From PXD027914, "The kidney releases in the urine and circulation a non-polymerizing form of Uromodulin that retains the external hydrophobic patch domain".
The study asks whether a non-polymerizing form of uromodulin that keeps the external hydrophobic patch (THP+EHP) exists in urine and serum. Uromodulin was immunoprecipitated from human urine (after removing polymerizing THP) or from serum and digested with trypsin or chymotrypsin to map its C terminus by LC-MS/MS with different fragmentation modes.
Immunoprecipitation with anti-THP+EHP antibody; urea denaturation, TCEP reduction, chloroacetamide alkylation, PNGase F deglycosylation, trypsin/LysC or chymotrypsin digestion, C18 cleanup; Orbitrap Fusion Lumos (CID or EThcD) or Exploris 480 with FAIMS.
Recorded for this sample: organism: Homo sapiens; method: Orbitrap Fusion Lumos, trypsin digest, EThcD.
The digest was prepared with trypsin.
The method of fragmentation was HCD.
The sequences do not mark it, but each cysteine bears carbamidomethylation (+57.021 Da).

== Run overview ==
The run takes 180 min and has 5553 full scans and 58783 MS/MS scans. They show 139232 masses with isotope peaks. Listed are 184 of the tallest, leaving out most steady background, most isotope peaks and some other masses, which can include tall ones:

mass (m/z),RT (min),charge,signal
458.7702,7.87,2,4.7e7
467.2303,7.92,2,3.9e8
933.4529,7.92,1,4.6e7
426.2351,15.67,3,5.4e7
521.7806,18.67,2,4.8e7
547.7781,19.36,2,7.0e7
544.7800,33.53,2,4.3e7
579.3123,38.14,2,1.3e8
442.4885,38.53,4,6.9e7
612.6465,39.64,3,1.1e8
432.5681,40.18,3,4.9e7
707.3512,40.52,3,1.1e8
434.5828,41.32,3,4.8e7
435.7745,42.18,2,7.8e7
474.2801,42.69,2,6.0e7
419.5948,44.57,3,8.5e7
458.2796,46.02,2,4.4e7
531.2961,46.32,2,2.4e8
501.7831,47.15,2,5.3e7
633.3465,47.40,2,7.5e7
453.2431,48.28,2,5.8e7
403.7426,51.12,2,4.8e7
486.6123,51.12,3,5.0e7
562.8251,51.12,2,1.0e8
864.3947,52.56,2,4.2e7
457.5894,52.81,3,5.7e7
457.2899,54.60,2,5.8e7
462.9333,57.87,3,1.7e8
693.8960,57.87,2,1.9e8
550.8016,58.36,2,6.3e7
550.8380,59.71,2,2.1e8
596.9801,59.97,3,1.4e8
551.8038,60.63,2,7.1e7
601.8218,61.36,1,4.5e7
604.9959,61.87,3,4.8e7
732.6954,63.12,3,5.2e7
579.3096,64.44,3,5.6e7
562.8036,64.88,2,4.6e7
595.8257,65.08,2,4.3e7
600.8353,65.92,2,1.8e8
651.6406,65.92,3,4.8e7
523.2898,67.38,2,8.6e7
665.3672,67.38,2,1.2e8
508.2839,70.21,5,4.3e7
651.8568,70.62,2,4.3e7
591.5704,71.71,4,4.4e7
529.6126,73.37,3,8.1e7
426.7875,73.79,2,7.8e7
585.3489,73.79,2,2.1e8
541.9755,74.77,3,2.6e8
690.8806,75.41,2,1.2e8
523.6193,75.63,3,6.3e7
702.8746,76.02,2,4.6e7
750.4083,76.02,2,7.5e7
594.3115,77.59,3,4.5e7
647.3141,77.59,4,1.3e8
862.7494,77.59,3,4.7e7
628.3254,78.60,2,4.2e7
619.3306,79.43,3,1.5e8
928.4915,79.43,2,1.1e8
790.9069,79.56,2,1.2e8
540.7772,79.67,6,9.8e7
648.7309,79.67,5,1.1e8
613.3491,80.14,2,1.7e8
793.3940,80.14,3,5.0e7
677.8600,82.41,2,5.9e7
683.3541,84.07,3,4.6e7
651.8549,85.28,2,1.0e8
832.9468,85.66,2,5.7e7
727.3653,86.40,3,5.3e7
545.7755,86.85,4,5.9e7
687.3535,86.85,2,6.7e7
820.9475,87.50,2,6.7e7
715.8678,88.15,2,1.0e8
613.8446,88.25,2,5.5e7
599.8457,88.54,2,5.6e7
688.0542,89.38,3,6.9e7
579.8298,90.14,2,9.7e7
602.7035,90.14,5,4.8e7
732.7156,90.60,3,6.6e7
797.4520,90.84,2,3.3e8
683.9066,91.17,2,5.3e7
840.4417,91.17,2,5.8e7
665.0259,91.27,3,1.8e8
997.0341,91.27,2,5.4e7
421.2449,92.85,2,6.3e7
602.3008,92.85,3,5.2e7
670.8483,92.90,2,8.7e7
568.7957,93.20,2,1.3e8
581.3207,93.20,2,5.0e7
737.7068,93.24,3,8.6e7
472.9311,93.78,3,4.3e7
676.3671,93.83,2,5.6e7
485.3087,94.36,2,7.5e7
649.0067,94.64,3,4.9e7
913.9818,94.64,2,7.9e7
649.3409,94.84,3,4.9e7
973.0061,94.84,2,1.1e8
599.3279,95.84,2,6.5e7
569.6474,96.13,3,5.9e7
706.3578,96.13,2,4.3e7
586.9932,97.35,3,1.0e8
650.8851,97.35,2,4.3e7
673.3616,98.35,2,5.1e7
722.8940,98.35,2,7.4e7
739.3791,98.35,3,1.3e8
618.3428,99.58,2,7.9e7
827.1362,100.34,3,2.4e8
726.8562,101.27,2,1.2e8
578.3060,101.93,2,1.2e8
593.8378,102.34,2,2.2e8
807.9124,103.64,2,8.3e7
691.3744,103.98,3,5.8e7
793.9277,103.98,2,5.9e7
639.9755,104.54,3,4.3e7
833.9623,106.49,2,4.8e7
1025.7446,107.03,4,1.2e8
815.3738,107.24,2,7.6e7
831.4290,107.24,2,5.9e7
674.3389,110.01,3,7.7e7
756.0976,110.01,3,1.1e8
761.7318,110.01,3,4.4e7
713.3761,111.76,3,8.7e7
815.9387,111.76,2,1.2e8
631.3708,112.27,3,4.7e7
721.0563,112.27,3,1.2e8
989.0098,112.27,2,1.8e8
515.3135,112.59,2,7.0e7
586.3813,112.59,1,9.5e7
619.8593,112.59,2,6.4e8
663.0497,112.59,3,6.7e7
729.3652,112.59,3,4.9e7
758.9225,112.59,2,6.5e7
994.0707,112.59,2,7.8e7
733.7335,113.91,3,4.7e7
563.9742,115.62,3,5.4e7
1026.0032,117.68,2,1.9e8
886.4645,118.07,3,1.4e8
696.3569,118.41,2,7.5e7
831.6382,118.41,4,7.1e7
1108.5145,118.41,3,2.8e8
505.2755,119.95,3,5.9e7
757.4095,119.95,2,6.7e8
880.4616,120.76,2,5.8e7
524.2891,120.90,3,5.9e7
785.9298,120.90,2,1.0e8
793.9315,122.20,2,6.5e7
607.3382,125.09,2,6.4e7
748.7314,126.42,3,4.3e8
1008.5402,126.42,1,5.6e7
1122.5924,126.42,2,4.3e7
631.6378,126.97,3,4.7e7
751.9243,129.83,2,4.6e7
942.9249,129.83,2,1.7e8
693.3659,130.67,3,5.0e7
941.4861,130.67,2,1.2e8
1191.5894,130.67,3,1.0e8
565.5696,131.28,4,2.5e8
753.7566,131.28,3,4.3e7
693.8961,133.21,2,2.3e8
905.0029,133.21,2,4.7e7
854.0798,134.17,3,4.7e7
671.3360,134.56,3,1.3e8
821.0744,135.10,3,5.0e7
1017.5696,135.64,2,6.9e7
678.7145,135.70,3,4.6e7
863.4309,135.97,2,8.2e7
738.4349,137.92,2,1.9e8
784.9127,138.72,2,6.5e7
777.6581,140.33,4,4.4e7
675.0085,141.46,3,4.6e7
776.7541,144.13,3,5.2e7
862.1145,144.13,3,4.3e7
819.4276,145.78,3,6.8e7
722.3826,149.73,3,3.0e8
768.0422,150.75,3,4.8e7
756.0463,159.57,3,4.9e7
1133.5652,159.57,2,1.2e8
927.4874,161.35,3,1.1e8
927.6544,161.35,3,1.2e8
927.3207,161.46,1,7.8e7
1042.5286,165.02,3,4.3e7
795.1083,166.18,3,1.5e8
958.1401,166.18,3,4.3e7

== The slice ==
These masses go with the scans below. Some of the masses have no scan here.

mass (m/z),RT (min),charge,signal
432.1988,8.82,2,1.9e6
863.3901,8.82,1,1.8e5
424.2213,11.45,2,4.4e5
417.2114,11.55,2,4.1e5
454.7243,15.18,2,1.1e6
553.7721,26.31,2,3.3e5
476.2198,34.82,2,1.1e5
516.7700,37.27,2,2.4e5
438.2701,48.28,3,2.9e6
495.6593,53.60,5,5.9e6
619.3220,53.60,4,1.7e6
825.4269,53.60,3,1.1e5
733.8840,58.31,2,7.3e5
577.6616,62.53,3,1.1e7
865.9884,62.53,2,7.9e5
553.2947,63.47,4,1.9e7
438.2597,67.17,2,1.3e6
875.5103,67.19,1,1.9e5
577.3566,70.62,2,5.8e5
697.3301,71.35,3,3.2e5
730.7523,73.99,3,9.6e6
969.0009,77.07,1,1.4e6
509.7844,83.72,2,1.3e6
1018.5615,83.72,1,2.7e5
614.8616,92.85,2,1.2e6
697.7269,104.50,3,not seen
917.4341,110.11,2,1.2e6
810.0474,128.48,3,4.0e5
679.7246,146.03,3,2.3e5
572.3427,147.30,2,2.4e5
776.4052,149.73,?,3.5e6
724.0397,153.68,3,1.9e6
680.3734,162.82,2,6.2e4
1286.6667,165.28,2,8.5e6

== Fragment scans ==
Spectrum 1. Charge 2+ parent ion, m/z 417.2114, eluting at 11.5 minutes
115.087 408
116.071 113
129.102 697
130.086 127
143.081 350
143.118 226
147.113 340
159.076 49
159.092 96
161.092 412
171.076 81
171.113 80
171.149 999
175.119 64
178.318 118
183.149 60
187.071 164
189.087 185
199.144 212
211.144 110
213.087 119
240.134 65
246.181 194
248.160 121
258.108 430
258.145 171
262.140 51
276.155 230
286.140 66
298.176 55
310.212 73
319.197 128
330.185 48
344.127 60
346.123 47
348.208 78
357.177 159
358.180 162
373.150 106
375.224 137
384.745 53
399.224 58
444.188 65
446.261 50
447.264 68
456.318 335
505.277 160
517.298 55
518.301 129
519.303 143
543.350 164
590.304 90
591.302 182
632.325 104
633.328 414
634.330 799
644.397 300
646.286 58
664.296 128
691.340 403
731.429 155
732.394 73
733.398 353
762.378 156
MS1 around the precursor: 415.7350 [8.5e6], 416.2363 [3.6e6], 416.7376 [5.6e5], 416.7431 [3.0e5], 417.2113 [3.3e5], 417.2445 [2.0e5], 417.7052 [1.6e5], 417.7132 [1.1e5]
Annotated peaks:
115.087	a(2)
129.102	y(1)-18
130.086	y(1)-17
143.081	b(2)
147.113	y(1)
159.092	immonium W
248.160	y(2)
258.108	AGE internal
319.197	y(3)
373.150	GEW internal
444.188	AGEW internal
505.277	y(4)
691.340	y(6)
762.378	y(7)
Proposed peptide: AAGEWATK (near certain, 99%)
Apparently also in the isolation window: VVDAAVEK (2+, m/z 415.74): b(2) 199.144, y(2) 276.155, y(3) 375.224, y(4) 446.261, y(5) 517.298, y(6) 632.325

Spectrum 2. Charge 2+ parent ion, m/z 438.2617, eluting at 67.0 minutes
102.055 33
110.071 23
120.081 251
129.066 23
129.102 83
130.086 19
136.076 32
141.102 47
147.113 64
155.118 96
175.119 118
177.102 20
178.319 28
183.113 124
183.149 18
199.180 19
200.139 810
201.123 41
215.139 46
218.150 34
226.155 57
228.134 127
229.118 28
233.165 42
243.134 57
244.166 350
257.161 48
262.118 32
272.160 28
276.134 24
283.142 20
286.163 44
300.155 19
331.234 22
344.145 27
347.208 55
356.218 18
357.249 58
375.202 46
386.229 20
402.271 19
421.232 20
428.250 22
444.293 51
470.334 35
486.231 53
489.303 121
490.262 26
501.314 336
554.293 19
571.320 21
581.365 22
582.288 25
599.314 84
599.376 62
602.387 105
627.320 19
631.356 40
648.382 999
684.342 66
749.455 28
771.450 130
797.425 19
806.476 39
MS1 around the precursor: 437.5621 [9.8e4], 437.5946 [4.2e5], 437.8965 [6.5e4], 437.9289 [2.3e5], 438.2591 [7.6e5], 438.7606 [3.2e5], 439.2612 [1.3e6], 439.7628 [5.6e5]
Annotated peaks:
120.081	immonium F
175.119	y(1)
200.139	a(2)
228.134	b(2)
257.161	y(2)-17
262.118	FGG internal
347.208	a(3)
375.202	b(3)
444.293	y(4)
501.314	y(5)
631.356	y(6)-17
648.382	y(6)
Proposed peptide: NIFGGIVR (very likely, 85%); else something unlisted (long shot, 15%)

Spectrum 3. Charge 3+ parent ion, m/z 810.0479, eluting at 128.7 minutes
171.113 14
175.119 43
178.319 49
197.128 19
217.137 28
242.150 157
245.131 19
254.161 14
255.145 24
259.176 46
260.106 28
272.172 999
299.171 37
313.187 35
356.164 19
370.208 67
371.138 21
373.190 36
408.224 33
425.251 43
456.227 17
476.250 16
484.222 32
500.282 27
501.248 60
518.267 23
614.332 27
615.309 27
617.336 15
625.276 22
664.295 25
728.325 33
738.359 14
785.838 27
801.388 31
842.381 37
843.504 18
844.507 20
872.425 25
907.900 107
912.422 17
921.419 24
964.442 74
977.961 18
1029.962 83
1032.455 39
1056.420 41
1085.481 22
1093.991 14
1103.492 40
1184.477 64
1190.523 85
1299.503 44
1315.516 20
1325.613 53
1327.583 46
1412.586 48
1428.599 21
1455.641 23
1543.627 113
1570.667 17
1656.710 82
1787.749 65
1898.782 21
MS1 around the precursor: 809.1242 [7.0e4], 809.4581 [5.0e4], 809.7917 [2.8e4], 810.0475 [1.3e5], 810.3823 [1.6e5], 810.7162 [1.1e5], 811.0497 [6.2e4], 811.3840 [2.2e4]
Annotated peaks:
171.113	GL internal
175.119	y(1)
217.137	MI-28 internal
242.150	b(3)
245.131	MI internal
254.161	y(2)-18
255.145	y(2)-17
260.106	QM internal
272.172	y(2)
299.171	GLQ internal
370.208	b(4)
373.190	LQM internal
484.222	b(5)-17
500.282	y(4)
501.248	b(5)
614.332	b(6)
615.309	y(5)
664.295	y(11)^2
728.325	y(13)^2
785.838	y(14)^2
801.388	y(6)
842.381	y(15)^2
872.425	y(7)
907.900	y(16)^2
964.442	y(17)^2
1029.962	y(18)^2
1032.455	y(8)
1085.481	y(9)-18
1093.991	y(19)^2
1103.492	y(9)
1190.523	y(10)
1327.583	y(11)
1455.641	y(13)
1570.667	y(14)
Proposed peptide: AGLQMIMLDGAHSACAWDIDPR (near certain, 99%)

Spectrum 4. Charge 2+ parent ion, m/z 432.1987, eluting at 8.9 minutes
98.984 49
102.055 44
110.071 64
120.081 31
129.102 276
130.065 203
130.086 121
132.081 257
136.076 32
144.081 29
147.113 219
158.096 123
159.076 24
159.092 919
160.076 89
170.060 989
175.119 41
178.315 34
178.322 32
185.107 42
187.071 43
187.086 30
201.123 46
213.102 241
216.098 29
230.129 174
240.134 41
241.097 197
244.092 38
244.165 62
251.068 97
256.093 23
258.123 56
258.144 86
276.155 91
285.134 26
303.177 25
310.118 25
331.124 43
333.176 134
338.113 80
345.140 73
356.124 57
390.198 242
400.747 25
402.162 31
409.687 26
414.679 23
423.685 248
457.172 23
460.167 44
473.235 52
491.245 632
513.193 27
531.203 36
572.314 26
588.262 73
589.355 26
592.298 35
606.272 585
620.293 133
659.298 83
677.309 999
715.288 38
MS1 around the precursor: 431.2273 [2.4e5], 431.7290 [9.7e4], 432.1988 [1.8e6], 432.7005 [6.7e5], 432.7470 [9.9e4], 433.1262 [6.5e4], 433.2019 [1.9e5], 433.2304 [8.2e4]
Annotated peaks:
102.055	immonium E
129.102	y(1)-18
130.086	y(1)-17
147.113	y(1)
159.076	TG internal
159.092	immonium W
187.071	AD internal
187.086	y(4)-17^2
216.098	TGG internal
230.129	a(2)
244.092	GGE internal
258.123	b(2)
258.144	y(2)-18
276.155	y(2)
331.124	DTGG internal
333.176	y(3)
345.140	ADTG internal
390.198	y(4)
423.685	parent-17^2
473.235	y(5)-18
491.245	y(5)
588.262	y(6)-18
606.272	y(6)
659.298	y(7)-18
677.309	y(7)
Proposed peptide: WADTGGEK (near certain, 99%)

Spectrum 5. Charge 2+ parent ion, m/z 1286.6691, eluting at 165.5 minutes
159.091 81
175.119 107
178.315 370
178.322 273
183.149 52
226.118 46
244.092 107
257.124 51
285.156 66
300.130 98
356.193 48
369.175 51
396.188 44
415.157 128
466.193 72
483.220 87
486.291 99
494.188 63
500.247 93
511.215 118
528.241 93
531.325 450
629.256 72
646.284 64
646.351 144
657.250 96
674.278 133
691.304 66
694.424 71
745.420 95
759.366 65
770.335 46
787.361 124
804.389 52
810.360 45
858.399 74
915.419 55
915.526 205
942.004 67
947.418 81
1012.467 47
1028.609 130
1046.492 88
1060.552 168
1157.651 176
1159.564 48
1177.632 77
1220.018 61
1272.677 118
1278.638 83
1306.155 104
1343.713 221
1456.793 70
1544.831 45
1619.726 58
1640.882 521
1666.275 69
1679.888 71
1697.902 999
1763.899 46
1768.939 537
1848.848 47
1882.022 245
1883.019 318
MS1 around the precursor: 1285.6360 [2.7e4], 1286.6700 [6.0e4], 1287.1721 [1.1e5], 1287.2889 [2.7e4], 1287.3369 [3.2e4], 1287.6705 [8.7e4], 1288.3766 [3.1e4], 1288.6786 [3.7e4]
Annotated peaks:
175.119	y(1)
226.118	AGP internal
244.092	b(2)
285.156	NGL internal
415.157	b(4)
500.247	a(5)
511.215	b(5)-17
528.241	b(5)
531.325	y(5)
646.351	y(6)
674.278	b(6)-17
691.304	b(6)
745.420	y(7)
787.361	b(7)-17
804.389	b(7)
858.399	b(8)-17
915.419	b(9)-17
915.526	y(9)
1012.467	b(10)-17
1028.609	y(10)
1157.651	y(11)
1272.677	y(12)
1343.713	y(13)
1456.793	y(14)
1640.882	y(16)
1679.888	y(17)-18
1697.902	y(17)
1768.939	y(18)
1882.022	y(19)
1883.019	y(19) isotope
Proposed peptide: NENGLYLAGPSLADELGLVDGSVLR (near certain, 99%)

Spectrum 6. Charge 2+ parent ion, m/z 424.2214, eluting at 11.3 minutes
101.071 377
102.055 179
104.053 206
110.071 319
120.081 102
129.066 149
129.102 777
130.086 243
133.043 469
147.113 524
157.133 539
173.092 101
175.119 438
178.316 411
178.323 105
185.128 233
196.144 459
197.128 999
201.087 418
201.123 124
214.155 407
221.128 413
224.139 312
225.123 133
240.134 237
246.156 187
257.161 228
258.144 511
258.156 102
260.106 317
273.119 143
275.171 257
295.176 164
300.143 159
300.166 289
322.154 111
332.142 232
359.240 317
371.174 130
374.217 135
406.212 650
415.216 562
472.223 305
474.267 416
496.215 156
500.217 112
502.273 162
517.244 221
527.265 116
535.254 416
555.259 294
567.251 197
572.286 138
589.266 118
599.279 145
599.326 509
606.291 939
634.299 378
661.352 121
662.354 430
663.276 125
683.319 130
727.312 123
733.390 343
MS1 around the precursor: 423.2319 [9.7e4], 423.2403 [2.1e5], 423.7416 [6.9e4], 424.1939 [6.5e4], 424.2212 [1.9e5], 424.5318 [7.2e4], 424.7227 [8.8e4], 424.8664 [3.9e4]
Annotated peaks:
101.071	a(1)
102.055	immonium E
104.053	immonium M
129.102	y(1)-18
130.086	y(1)-17
147.113	y(1)
214.155	a(2)
224.139	b(2)-18
225.123	b(2)-17
257.161	y(2)-18
258.144	y(2)-17
275.171	y(2)
295.176	b(3)-18
406.212	y(3)
415.216	parent-18^2
517.244	y(4)-18
535.254	y(4)
555.259	b(5)-18
589.266	y(5)-17
606.291	y(5)
683.319	b(6)-18
Proposed peptide: QLAEMQK (near certain, 99%)
Apparently also in the isolation window: AGHTEAACDLAR (3+, m/z 424.53): b(2) 129.066, y(1) 175.119, y(2) 246.156, y(3) 359.240, y(4) 474.267, b(5) 496.215, b(6) 567.251, y(5) 634.299

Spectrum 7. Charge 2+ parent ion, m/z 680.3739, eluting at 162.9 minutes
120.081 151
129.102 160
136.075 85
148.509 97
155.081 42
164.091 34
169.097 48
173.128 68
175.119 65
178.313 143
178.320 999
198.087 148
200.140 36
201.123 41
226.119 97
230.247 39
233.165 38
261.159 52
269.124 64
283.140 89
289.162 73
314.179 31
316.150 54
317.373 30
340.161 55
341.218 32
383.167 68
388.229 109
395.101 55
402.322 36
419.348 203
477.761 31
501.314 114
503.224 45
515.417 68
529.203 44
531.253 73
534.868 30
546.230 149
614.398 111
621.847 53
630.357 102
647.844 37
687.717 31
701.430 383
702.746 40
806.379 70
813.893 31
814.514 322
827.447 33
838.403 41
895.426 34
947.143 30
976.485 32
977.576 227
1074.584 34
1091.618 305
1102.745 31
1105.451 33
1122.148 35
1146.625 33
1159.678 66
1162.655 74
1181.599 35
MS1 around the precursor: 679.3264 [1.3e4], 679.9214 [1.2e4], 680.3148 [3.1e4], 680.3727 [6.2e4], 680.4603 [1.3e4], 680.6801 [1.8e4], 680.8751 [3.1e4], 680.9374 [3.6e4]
Annotated peaks:
136.075	immonium Y
169.097	PA internal
173.128	LS-28 internal
175.119	y(1)
198.087	b(2)
201.123	LS internal
269.124	b(3)
283.140	PAN internal
289.162	y(2)
383.167	b(4)
388.229	y(3)
501.314	y(4)
529.203	b(5)-17
546.230	b(5)
614.398	y(5)
621.847	y(11)-17^2
630.357	y(11)^2
701.430	y(6)
814.514	y(7)
977.576	y(8)
1074.584	y(9)-17
1091.618	y(9)
1162.655	y(10)
Proposed peptide: (+43.01)-GPANYLSLLVNR (very likely, 85%); else something unlisted (long shot, 15%)

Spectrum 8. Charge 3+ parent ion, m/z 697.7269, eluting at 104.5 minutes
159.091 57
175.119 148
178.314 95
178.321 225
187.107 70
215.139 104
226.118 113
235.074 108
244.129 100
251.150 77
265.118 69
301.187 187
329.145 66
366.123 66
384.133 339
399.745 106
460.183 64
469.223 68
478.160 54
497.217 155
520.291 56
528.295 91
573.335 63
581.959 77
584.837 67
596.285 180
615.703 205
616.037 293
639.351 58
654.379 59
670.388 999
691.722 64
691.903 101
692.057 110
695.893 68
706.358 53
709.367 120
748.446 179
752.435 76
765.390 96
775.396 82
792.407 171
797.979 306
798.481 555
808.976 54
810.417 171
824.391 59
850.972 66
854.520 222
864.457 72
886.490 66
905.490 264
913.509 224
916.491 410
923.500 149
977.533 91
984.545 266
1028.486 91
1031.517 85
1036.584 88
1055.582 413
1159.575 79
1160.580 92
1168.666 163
Annotated peaks:
175.119	y(1)
215.139	LT internal
244.129	DK internal
251.150	HL internal
366.123	b(3)-18
384.133	b(3)
399.745	y(7)^2
469.223	a(4)
497.217	b(4)
528.295	y(10)^2
573.335	y(5)
584.837	y(11)^2
596.285	b(5)
615.703	y(17)^3
616.037	y(17)^3 isotope
670.388	y(6)
691.722	parent-18^3
691.903	y(13)^2
692.057	parent-18^3 isotope
709.367	b(6)
748.446	y(14)^2
792.407	b(7)-18
797.979	y(15)^2
798.481	y(7)
810.417	b(7)
854.520	y(16)^2
905.490	b(8)-18
913.509	y(8)
923.500	b(8)
984.545	y(9)
1036.584	b(9)
1055.582	y(10)
1168.666	y(11)
Proposed peptide: MDHLVLTIIAADKPGLVER (near certain, 99%)

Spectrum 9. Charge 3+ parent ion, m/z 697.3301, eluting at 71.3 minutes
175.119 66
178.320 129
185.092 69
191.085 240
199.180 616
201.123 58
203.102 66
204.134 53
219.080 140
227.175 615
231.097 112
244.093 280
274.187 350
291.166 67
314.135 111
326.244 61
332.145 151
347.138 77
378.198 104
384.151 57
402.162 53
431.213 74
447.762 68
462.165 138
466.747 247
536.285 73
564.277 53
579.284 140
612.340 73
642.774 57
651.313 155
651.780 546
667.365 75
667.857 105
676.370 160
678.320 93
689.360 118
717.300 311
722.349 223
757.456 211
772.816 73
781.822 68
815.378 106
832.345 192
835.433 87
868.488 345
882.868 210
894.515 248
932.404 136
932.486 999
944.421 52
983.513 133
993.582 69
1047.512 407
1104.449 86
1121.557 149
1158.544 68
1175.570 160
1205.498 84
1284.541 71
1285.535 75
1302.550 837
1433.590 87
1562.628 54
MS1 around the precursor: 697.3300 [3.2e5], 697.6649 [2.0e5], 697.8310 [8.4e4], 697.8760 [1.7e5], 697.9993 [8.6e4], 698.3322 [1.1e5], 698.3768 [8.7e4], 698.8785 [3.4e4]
Annotated peaks:
185.092	TT-18 internal
199.180	a(2)
201.123	VT internal
203.102	TT internal
204.134	y(2)
227.175	b(2)
231.097	TE internal
291.166	y(3)
314.135	TTE-18 internal
326.244	b(3)
332.145	TTE internal
378.198	y(4)
431.213	VTTE internal
564.277	y(5)
642.774	y(11)-18^2
651.780	y(11)^2
678.320	y(6)
717.300	y(12)^2
772.816	y(13)-18^2
781.822	y(13)^2
815.378	y(7)
832.345	y(14)^2
882.868	y(15)^2
932.404	y(16)^2
944.421	y(8)
1104.449	y(9)
1205.498	y(10)
1284.541	y(11)-18
1285.535	y(11)-17
1302.550	y(11)
1433.590	y(12)
1562.628	y(13)
Proposed peptide: LLVTTEMPTCEHNWSSGK (near certain, 99%)
Apparently also in the isolation window: SMQDPLADM(+15.99)LTR (2+, m/z 697.32): y(1) 175.119, b(2) 219.080, b(3) 347.138, b(4) 462.165, y(4) 536.285, y(5) 651.313, y(6) 722.349, y(7) 835.433, y(8) 932.486, y(9) 1047.512, y(10) 1175.570

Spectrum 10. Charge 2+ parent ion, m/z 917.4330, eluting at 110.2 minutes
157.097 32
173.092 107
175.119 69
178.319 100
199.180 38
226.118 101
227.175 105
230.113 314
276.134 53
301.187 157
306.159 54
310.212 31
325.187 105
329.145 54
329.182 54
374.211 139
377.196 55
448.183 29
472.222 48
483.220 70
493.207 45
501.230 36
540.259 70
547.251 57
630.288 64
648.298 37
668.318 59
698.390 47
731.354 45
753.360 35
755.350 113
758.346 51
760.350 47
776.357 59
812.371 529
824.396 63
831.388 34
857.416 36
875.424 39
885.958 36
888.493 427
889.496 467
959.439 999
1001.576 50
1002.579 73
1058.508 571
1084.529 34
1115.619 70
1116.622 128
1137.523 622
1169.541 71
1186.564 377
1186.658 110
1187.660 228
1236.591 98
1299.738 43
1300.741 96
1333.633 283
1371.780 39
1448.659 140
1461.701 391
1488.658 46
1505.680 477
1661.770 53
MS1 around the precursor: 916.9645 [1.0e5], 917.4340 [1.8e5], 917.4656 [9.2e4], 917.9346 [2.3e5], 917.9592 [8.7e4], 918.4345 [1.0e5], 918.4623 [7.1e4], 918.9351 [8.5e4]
Annotated peaks:
157.097	GV internal
173.092	b(2)
175.119	y(1)
230.113	b(3)
276.134	FQ internal
301.187	a(4)
306.159	y(2)
329.145	GVGD internal
329.182	b(4)
377.196	y(3)
448.183	GDFQ internal
483.220	b(6)-18
501.230	b(6)
540.259	y(4)
630.288	b(7)-18
648.298	b(7)
668.318	y(5)
755.350	y(6)
758.346	b(8)-18
776.357	b(8)
812.371	y(7)
831.388	y(15)^2
857.416	b(9)-18
875.424	b(9)
959.439	y(8)
1058.508	y(9)
1169.541	y(10)-17
1186.564	y(10)
1333.633	y(11)
1448.659	y(12)
1488.658	y(13)-17
1505.680	y(13)
1661.770	y(15)
Proposed peptide: TAGVGDFQVFGSQYAMR (near certain, 99%)
Apparently also in the isolation window: LLM(+15.99)PQVPTDAFIDACK (2+, m/z 917.96): b(2) 227.175, b(3) 374.211, y(4) 493.207, b(6) 698.390, y(6) 753.360, y(7) 824.396, y(10) 1137.523, y(11) 1236.591, y(13) 1461.701

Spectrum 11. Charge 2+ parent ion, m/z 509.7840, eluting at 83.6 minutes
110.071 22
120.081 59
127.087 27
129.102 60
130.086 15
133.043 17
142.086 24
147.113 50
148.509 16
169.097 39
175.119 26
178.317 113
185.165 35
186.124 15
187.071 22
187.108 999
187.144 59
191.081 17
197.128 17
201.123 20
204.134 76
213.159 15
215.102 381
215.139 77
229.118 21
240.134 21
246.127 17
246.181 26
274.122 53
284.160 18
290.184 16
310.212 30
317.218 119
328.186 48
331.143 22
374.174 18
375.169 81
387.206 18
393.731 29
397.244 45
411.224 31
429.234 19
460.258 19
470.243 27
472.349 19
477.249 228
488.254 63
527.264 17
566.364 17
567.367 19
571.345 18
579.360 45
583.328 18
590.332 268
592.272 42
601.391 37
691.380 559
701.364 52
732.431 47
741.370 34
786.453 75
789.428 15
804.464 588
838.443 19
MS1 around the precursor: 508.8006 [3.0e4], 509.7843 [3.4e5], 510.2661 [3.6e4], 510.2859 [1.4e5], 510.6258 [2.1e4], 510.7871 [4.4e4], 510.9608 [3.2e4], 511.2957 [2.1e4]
Annotated peaks:
129.102	y(1)-18
130.086	y(1)-17
133.043	immonium C(cam)
147.113	y(1)
185.165	VL-28 internal
186.124	y(2)-18
187.108	a(2)
187.144	LT-28 internal
197.128	LT-18 internal
204.134	y(2)
213.159	VL internal
215.102	b(2)
215.139	LT internal
246.127	IC-28 internal
274.122	IC internal
317.218	y(3)
328.186	b(3)
331.143	CLG internal
375.169	TIC internal
387.206	ICL internal
393.731	y(7)-18^2
411.224	b(4)-18
429.234	b(4)
477.249	y(4)
488.254	LTIC internal
590.332	y(5)
691.380	y(6)
786.453	y(7)-18
804.464	y(7)
Proposed peptide: DVLTICLGK (near certain, 99%)

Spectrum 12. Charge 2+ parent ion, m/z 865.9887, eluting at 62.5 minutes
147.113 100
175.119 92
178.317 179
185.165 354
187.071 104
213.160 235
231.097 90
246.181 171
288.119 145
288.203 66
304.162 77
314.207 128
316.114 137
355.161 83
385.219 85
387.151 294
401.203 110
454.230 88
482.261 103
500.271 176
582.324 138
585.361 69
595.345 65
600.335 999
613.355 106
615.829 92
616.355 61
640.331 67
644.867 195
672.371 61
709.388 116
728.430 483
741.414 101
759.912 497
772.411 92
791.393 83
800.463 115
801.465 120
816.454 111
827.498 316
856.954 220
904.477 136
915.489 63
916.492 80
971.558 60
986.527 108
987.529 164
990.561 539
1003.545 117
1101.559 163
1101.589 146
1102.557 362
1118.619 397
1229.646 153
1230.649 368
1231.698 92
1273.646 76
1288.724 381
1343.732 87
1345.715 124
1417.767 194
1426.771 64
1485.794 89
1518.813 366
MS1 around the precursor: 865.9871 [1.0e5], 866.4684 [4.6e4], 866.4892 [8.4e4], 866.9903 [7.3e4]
Annotated peaks:
147.113	y(1)
185.165	a(2)
187.071	EG internal
213.160	b(2)
231.097	TE internal
246.181	y(2)
288.119	TEG internal
314.207	b(3)
355.161	PGAE internal
401.203	ITEG internal
454.230	PGAEV internal
482.261	b(5)-18
500.271	b(5)
582.324	y(6)-18
585.361	a(6)
595.345	b(6)-18
600.335	y(6)
613.355	b(6)
616.355	y(11)^2
644.867	y(12)^2
709.388	y(13)^2
728.430	y(7)
741.414	b(7)
759.912	y(14)^2
816.454	y(15)^2
827.498	y(8)
904.477	b(8)
986.527	b(9)-17
990.561	y(9)
1003.545	b(9)
1101.589	y(10)-17
1118.619	y(10)
1231.698	y(11)
1288.724	y(12)
1417.767	y(13)
1485.794	b(14)
1518.813	y(14)
Proposed peptide: VITEGLQYVKPGAEVK (near certain, 99%)

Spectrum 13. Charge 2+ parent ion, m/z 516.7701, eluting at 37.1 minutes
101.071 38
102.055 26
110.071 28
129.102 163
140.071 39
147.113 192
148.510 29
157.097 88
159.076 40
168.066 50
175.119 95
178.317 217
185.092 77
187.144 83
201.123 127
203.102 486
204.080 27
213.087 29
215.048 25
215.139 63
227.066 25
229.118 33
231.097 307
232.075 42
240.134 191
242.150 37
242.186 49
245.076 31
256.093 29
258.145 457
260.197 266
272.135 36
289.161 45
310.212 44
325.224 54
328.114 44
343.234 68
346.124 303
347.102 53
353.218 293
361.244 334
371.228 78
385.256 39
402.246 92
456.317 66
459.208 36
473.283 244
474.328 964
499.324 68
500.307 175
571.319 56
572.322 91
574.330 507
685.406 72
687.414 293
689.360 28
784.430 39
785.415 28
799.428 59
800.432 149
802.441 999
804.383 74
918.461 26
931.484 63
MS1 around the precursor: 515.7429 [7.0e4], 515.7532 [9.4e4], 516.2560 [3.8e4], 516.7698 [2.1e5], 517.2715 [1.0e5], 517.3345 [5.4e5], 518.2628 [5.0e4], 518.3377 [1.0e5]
Annotated peaks:
102.055	immonium E
175.119	y(1)
187.144	LT-28 internal
201.123	DL-28 internal
203.102	a(2)
213.087	b(2)-18
215.139	LT internal
227.066	ED-18 internal
229.118	DL internal
231.097	b(2)
245.076	ED internal
272.135	y(2)-17
289.161	y(2)
328.114	b(3)-18
346.124	b(3)
402.246	y(3)
459.208	b(4)
473.283	y(4)
574.330	y(5)
687.414	y(6)
784.430	y(7)-18
785.415	y(7)-17
802.441	y(7)
931.484	y(8)
Proposed peptide: TEDLTALNR (near certain, 99%)

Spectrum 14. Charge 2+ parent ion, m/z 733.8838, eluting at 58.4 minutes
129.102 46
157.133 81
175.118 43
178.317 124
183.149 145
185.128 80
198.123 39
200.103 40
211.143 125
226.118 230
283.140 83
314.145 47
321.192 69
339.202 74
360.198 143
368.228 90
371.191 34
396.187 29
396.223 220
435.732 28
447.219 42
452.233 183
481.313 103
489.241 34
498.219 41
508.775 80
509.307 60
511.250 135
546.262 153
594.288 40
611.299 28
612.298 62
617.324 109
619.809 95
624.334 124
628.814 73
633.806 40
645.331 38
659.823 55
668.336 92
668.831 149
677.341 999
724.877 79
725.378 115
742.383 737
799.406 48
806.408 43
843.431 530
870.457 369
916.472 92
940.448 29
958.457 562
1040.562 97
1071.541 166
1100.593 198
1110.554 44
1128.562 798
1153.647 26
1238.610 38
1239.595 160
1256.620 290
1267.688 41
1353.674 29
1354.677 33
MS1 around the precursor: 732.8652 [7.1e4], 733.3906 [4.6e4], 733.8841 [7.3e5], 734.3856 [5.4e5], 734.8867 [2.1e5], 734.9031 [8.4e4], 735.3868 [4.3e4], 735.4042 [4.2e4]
Annotated peaks:
175.118	y(1)
183.149	a(2)
198.123	PQ-28 internal
211.143	b(2)
226.118	PQ internal
283.140	PQG internal
321.192	b(3)-18
339.202	b(3)
360.198	y(4)
368.228	a(4)
396.223	b(4)
481.313	a(5)
489.241	y(5)
509.307	b(5)
511.250	PQGLD internal
546.262	y(6)
612.298	PQGLDT internal
619.809	y(13)-18^2
624.334	b(6)
628.814	y(13)^2
645.331	y(7)
668.336	y(14)-18^2
668.831	y(14)-17^2
677.341	y(14)^2
724.877	parent-18^2
725.378	b(7)
742.383	y(8)
843.431	y(9)
940.448	y(10)-18
958.457	y(10)
1071.541	y(11)
1110.554	y(12)-18
1128.562	y(12)
1238.610	y(13)-18
1239.595	y(13)-17
1256.620	y(13)
1353.674	y(14)
1354.677	y(14) isotope
Proposed peptide: LPQGLDTPVGEGGAR (near certain, 99%)

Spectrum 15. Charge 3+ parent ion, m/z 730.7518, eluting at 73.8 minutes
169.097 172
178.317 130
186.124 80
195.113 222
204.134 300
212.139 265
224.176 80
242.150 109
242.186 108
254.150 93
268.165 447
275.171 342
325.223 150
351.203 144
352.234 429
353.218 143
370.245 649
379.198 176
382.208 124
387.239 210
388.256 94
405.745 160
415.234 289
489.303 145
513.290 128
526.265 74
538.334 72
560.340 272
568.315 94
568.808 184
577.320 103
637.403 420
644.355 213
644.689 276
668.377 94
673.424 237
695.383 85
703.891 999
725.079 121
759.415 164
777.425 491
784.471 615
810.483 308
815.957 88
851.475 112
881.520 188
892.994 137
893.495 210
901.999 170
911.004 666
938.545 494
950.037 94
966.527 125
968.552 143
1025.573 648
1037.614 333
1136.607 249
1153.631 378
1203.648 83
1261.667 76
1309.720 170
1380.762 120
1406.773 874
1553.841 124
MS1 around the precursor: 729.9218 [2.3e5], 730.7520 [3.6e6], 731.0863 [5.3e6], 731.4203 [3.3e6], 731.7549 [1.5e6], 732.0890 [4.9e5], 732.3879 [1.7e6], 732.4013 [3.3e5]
Annotated peaks: -
Proposed peptide: unidentified

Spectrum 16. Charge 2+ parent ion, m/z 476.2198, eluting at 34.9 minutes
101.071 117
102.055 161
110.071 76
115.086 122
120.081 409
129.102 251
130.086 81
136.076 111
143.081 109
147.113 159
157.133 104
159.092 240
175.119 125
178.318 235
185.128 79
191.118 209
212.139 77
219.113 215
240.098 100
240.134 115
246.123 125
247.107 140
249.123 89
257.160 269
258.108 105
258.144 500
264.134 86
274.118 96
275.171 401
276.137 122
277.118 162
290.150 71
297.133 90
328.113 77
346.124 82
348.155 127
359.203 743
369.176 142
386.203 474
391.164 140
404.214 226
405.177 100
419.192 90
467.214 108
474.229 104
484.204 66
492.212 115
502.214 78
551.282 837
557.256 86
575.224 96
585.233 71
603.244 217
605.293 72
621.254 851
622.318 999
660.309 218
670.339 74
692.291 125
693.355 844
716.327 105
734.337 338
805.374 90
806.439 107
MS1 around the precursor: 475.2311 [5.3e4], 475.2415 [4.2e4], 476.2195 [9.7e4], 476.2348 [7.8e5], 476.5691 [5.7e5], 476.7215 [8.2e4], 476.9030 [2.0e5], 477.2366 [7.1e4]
Annotated peaks:
101.071	a(1)
136.076	immonium Y
159.092	immonium W
175.119	y(1)
264.134	a(2)
274.118	b(2)-18
359.203	y(3)
467.214	parent-18^2
474.229	y(4)
575.224	b(4)-18
660.309	y(5)
805.374	y(6)-18
Proposed peptide: QYWDPSR (very likely, 95%)
Apparently also in the isolation window: M(+15.99)KDTELAAFEQK (3+, m/z 476.23): y(1) 147.113, y(2) 275.171, b(2) 276.137, b(3) 391.164, y(3) 404.214, b(4) 492.212, y(4) 551.282, b(5) 621.254, y(5) 622.318, y(6) 693.355, b(6) 734.337, y(7) 806.439

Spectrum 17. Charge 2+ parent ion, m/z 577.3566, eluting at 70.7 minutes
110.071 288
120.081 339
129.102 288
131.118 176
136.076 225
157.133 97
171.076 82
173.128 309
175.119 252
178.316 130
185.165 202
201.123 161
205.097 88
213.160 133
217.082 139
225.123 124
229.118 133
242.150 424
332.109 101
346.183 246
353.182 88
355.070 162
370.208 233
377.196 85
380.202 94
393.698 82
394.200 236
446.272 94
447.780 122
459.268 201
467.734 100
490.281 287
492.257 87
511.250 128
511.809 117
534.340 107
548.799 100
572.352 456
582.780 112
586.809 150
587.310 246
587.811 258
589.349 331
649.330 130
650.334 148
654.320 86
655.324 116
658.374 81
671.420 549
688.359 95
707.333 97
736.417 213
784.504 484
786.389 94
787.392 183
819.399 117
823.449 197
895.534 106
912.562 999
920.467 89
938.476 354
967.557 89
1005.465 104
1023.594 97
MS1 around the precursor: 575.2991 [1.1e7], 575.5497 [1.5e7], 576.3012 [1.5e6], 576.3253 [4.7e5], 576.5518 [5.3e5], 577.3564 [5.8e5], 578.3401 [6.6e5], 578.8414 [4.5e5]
Annotated peaks:
175.119	y(1)
225.123	b(2)-17
242.150	b(2)
346.183	y(3)
353.182	b(3)-17
370.208	b(3)
459.268	y(4)
572.352	y(5)
671.420	y(6)
784.504	y(7)
895.534	y(8)-17
912.562	y(8)
1023.594	y(9)-17
Proposed peptide: LQQLVLIGNR (near certain, 99%)

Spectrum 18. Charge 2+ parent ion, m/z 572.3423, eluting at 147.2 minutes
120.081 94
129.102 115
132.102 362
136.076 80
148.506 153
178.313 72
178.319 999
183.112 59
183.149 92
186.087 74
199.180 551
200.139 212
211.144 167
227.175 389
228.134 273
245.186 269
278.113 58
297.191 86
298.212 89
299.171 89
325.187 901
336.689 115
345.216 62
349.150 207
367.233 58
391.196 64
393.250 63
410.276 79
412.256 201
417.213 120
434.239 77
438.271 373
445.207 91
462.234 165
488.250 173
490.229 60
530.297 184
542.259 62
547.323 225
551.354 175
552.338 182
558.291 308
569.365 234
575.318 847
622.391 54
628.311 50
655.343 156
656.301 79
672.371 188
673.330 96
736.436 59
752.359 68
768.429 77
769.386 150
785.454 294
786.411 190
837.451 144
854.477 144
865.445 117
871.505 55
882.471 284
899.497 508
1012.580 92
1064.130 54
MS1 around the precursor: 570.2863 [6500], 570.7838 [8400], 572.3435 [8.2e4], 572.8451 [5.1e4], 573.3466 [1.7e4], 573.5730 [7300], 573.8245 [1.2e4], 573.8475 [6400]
Annotated peaks:
132.102	y(1)
136.076	immonium Y
183.149	PL-28 internal
186.087	AN internal
199.180	a(2)
200.139	LN-28 internal
211.144	PL internal
227.175	b(2)
228.134	LN internal
245.186	y(2)
278.113	NY internal
298.212	b(3)
299.171	IAN internal
325.187	PLN internal
349.150	ANY internal
412.256	b(4)
438.271	PLNI internal
462.234	IANY internal
488.250	NYPL internal
547.323	a(5)
552.338	y(5)-17
558.291	b(5)-17
569.365	y(5)
575.318	b(5)
655.343	b(6)-17
672.371	b(6)
768.429	b(7)-17
785.454	b(7)
871.505	a(8)
882.471	b(8)-17
899.497	b(8)
1012.580	b(9)
Proposed peptide: LIANYPLNIL (near certain, 99%)

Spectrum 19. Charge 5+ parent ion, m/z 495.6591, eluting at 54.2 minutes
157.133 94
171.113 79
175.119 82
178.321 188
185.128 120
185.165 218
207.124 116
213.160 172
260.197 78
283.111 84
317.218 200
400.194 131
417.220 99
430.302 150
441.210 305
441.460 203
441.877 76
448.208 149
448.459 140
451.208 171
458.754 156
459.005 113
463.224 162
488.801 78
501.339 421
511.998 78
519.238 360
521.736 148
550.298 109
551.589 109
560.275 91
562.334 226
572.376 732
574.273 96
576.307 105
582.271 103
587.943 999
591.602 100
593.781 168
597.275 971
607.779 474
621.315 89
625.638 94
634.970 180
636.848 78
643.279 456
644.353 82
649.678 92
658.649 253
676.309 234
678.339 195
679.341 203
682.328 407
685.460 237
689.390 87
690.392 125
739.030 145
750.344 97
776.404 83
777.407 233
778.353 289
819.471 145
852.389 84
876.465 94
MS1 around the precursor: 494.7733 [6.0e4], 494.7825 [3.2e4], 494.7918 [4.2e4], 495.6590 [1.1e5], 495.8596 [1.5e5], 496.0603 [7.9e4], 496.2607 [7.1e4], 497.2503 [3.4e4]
Annotated peaks:
157.133	LA-28 internal
171.113	LG internal
185.128	LA internal
260.197	y(2)
317.218	y(3)
400.194	b(3)
430.302	y(4)
451.208	b(12)^3
488.801	y(10)^2
501.339	y(5)
519.238	b(14)^3
521.736	b(9)^2
551.589	b(15)^3
562.334	y(11)^2
572.376	y(6)
597.275	b(16)^3
607.779	b(11)^2
634.970	b(17)^3
643.279	b(5)
649.678	y(19)^3
658.649	b(18)^3
676.309	b(12)^2
682.328	b(19)^3
685.460	y(7)
739.030	b(21)^3
778.353	b(14)^2
Proposed peptide: RNEQDAGRDTAHFGPHLAALGLK (near certain, 99%)

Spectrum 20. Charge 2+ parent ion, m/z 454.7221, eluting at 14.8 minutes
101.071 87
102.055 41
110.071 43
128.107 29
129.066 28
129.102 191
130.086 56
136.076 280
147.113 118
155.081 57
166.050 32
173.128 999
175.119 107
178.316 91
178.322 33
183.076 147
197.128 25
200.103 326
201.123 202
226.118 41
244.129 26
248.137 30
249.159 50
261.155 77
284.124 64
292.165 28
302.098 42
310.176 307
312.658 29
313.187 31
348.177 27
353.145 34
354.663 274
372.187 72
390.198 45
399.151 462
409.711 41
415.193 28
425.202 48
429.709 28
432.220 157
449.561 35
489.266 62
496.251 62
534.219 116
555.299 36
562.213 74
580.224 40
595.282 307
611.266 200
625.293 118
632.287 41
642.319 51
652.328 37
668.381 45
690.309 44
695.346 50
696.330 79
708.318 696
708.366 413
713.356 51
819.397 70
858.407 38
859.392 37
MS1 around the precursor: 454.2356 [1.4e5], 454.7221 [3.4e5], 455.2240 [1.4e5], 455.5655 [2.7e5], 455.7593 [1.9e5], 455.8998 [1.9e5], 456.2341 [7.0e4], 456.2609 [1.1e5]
Annotated peaks:
102.055	immonium E
129.102	y(1)-18
130.086	y(1)-17
136.076	immonium Y
147.113	y(1)
155.081	PG internal
173.128	a(2)
197.128	VP internal
201.123	b(2)
284.124	PGE internal
292.165	y(2)-18
302.098	GED internal
310.176	y(2)
354.663	y(6)^2
399.151	PGED internal
425.202	y(3)
562.213	PGEDY internal
611.266	y(5)
690.309	y(6)-18
708.318	y(6)
Proposed peptide: TVPGEDYK (near certain, 99%)
Apparently also in the isolation window: QIRDEAYVENK (3+, m/z 455.57): y(2) 261.155, y(3) 390.198, y(4) 489.266, b(5) 642.319, y(5) 652.328, b(6) 713.356

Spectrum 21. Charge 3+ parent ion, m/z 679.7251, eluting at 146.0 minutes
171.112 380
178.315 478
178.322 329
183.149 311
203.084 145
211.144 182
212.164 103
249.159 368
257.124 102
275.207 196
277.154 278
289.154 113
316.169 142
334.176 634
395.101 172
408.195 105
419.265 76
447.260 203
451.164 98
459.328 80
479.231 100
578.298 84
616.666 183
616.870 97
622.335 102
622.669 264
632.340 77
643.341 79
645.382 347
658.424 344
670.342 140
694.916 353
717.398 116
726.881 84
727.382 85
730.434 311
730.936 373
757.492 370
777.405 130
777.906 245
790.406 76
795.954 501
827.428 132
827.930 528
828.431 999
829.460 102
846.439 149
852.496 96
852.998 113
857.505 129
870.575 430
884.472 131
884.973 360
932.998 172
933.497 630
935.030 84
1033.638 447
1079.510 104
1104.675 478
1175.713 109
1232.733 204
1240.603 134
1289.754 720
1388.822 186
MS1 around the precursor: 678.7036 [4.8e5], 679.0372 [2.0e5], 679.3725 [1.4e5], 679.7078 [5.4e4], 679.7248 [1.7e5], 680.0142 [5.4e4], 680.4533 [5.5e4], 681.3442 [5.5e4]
Annotated peaks:
171.112	b(2)
203.084	MA internal
249.159	YL-28 internal
257.124	GGAA internal
275.207	y(2)
277.154	YL internal
316.169	b(3)-18
334.176	b(3)
408.195	YLM internal
419.265	a(4)
447.260	b(4)
459.328	y(4)
479.231	YLMA internal
578.298	b(5)
616.870	y(12)^2
645.382	y(13)^2
658.424	y(6)
694.916	y(14)^2
730.434	y(15)^2
730.936	y(15)^2 isotope
757.492	y(7)
795.954	y(16)^2
852.496	y(17)^2
852.998	y(17)^2 isotope
870.575	y(8)
1033.638	y(9)
1104.675	y(10)
1175.713	y(11)
1232.733	y(12)
1289.754	y(13)
1388.822	y(14)
Proposed peptide: AVYLMAVGGAAYLVAQAIKK (near certain, 99%)

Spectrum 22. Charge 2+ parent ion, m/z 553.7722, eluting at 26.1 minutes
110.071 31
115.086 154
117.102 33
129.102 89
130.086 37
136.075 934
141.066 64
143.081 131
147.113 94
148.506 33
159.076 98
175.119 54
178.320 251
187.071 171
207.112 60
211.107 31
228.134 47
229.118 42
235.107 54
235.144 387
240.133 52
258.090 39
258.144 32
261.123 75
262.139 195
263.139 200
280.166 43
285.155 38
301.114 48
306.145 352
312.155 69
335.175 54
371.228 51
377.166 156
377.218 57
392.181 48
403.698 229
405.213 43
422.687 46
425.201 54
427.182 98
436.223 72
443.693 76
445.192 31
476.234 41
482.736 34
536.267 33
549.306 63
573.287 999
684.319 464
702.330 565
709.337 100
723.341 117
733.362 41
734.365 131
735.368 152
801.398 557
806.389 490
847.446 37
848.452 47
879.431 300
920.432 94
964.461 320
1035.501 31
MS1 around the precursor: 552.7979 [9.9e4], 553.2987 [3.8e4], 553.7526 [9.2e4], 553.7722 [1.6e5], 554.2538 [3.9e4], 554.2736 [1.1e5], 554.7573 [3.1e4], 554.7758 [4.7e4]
Annotated peaks:
115.086	a(2)
129.102	y(1)-18
130.086	y(1)-17
136.075	immonium Y
143.081	b(2)
147.113	y(1)
207.112	AY-28 internal
211.107	VE-18 internal
229.118	VE internal
235.107	AY internal
235.144	YV-28 internal
262.139	y(2)
263.139	YV internal
306.145	b(3)
312.155	PVD internal
377.166	y(3)
377.218	a(4)
392.181	YVE internal
405.213	b(4)
427.182	PVDD internal
476.234	y(4)
482.736	y(8)^2
573.287	y(5)
684.319	y(6)-18
702.330	y(6)
801.398	y(7)
964.461	y(8)
1035.501	y(9)
Proposed peptide: AAYVEPVDDK (near certain, 99%)

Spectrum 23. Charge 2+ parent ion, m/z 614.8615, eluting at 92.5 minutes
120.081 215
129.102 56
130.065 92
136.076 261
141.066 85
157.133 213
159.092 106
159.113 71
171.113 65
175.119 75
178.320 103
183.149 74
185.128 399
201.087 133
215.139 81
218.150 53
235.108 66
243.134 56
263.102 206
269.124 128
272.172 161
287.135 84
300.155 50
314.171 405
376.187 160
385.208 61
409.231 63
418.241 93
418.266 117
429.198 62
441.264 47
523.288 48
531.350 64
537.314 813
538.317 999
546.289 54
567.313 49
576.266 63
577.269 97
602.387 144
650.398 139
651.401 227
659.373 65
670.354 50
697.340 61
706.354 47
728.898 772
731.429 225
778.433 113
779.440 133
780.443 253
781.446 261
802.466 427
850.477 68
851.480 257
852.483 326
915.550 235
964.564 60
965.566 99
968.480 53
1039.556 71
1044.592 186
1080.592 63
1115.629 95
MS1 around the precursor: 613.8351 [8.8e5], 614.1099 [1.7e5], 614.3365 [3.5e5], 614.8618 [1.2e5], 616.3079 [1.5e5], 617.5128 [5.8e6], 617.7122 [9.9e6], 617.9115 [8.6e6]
Annotated peaks:
129.102	y(1)-18
157.133	a(2)
185.128	b(2)
218.150	y(2)
314.171	b(3)
385.208	AELA internal
418.266	y(4)
531.350	y(5)
602.387	y(6)
731.429	y(7)
802.466	y(8)
915.550	y(9)
1044.592	y(10)
1115.629	y(11)
Proposed peptide: LAELAEAISIAK (near certain, 99%)

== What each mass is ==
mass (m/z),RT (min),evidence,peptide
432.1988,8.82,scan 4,WADTGGEK
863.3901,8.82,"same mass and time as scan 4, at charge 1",WADTGGEK
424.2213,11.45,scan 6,QLAEMQK
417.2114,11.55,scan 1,AAGEWATK
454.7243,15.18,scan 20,TVPGEDYK
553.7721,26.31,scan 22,AAYVEPVDDK
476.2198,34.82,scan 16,QYWDPSR
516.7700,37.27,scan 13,TEDLTALNR
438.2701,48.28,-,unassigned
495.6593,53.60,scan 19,RNEQDAGRDTAHFGPHLAALGLK
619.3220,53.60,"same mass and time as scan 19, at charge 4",RNEQDAGRDTAHFGPHLAALGLK
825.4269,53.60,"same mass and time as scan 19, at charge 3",RNEQDAGRDTAHFGPHLAALGLK
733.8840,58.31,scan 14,LPQGLDTPVGEGGAR
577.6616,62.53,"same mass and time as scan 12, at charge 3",VITEGLQYVKPGAEVK
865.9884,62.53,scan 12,VITEGLQYVKPGAEVK
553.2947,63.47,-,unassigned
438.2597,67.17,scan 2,NIFGGIVR
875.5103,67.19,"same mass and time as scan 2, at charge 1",NIFGGIVR
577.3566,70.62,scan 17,LQQLVLIGNR
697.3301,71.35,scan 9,LLVTTEMPTCEHNWSSGK
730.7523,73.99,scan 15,unassigned
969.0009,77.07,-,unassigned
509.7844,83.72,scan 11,DVLTICLGK
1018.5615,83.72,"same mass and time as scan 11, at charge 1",DVLTICLGK
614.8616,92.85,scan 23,LAELAEAISIAK
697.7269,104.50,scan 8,MDHLVLTIIAADKPGLVER
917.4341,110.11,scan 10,TAGVGDFQVFGSQYAMR
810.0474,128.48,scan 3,AGLQMIMLDGAHSACAWDIDPR
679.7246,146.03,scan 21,AVYLMAVGGAAYLVAQAIKK
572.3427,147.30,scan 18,LIANYPLNIL
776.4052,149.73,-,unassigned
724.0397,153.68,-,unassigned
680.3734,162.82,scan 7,(+43.01)-GPANYLSLLVNR
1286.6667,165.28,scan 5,NENGLYLAGPSLADELGLVDGSVLR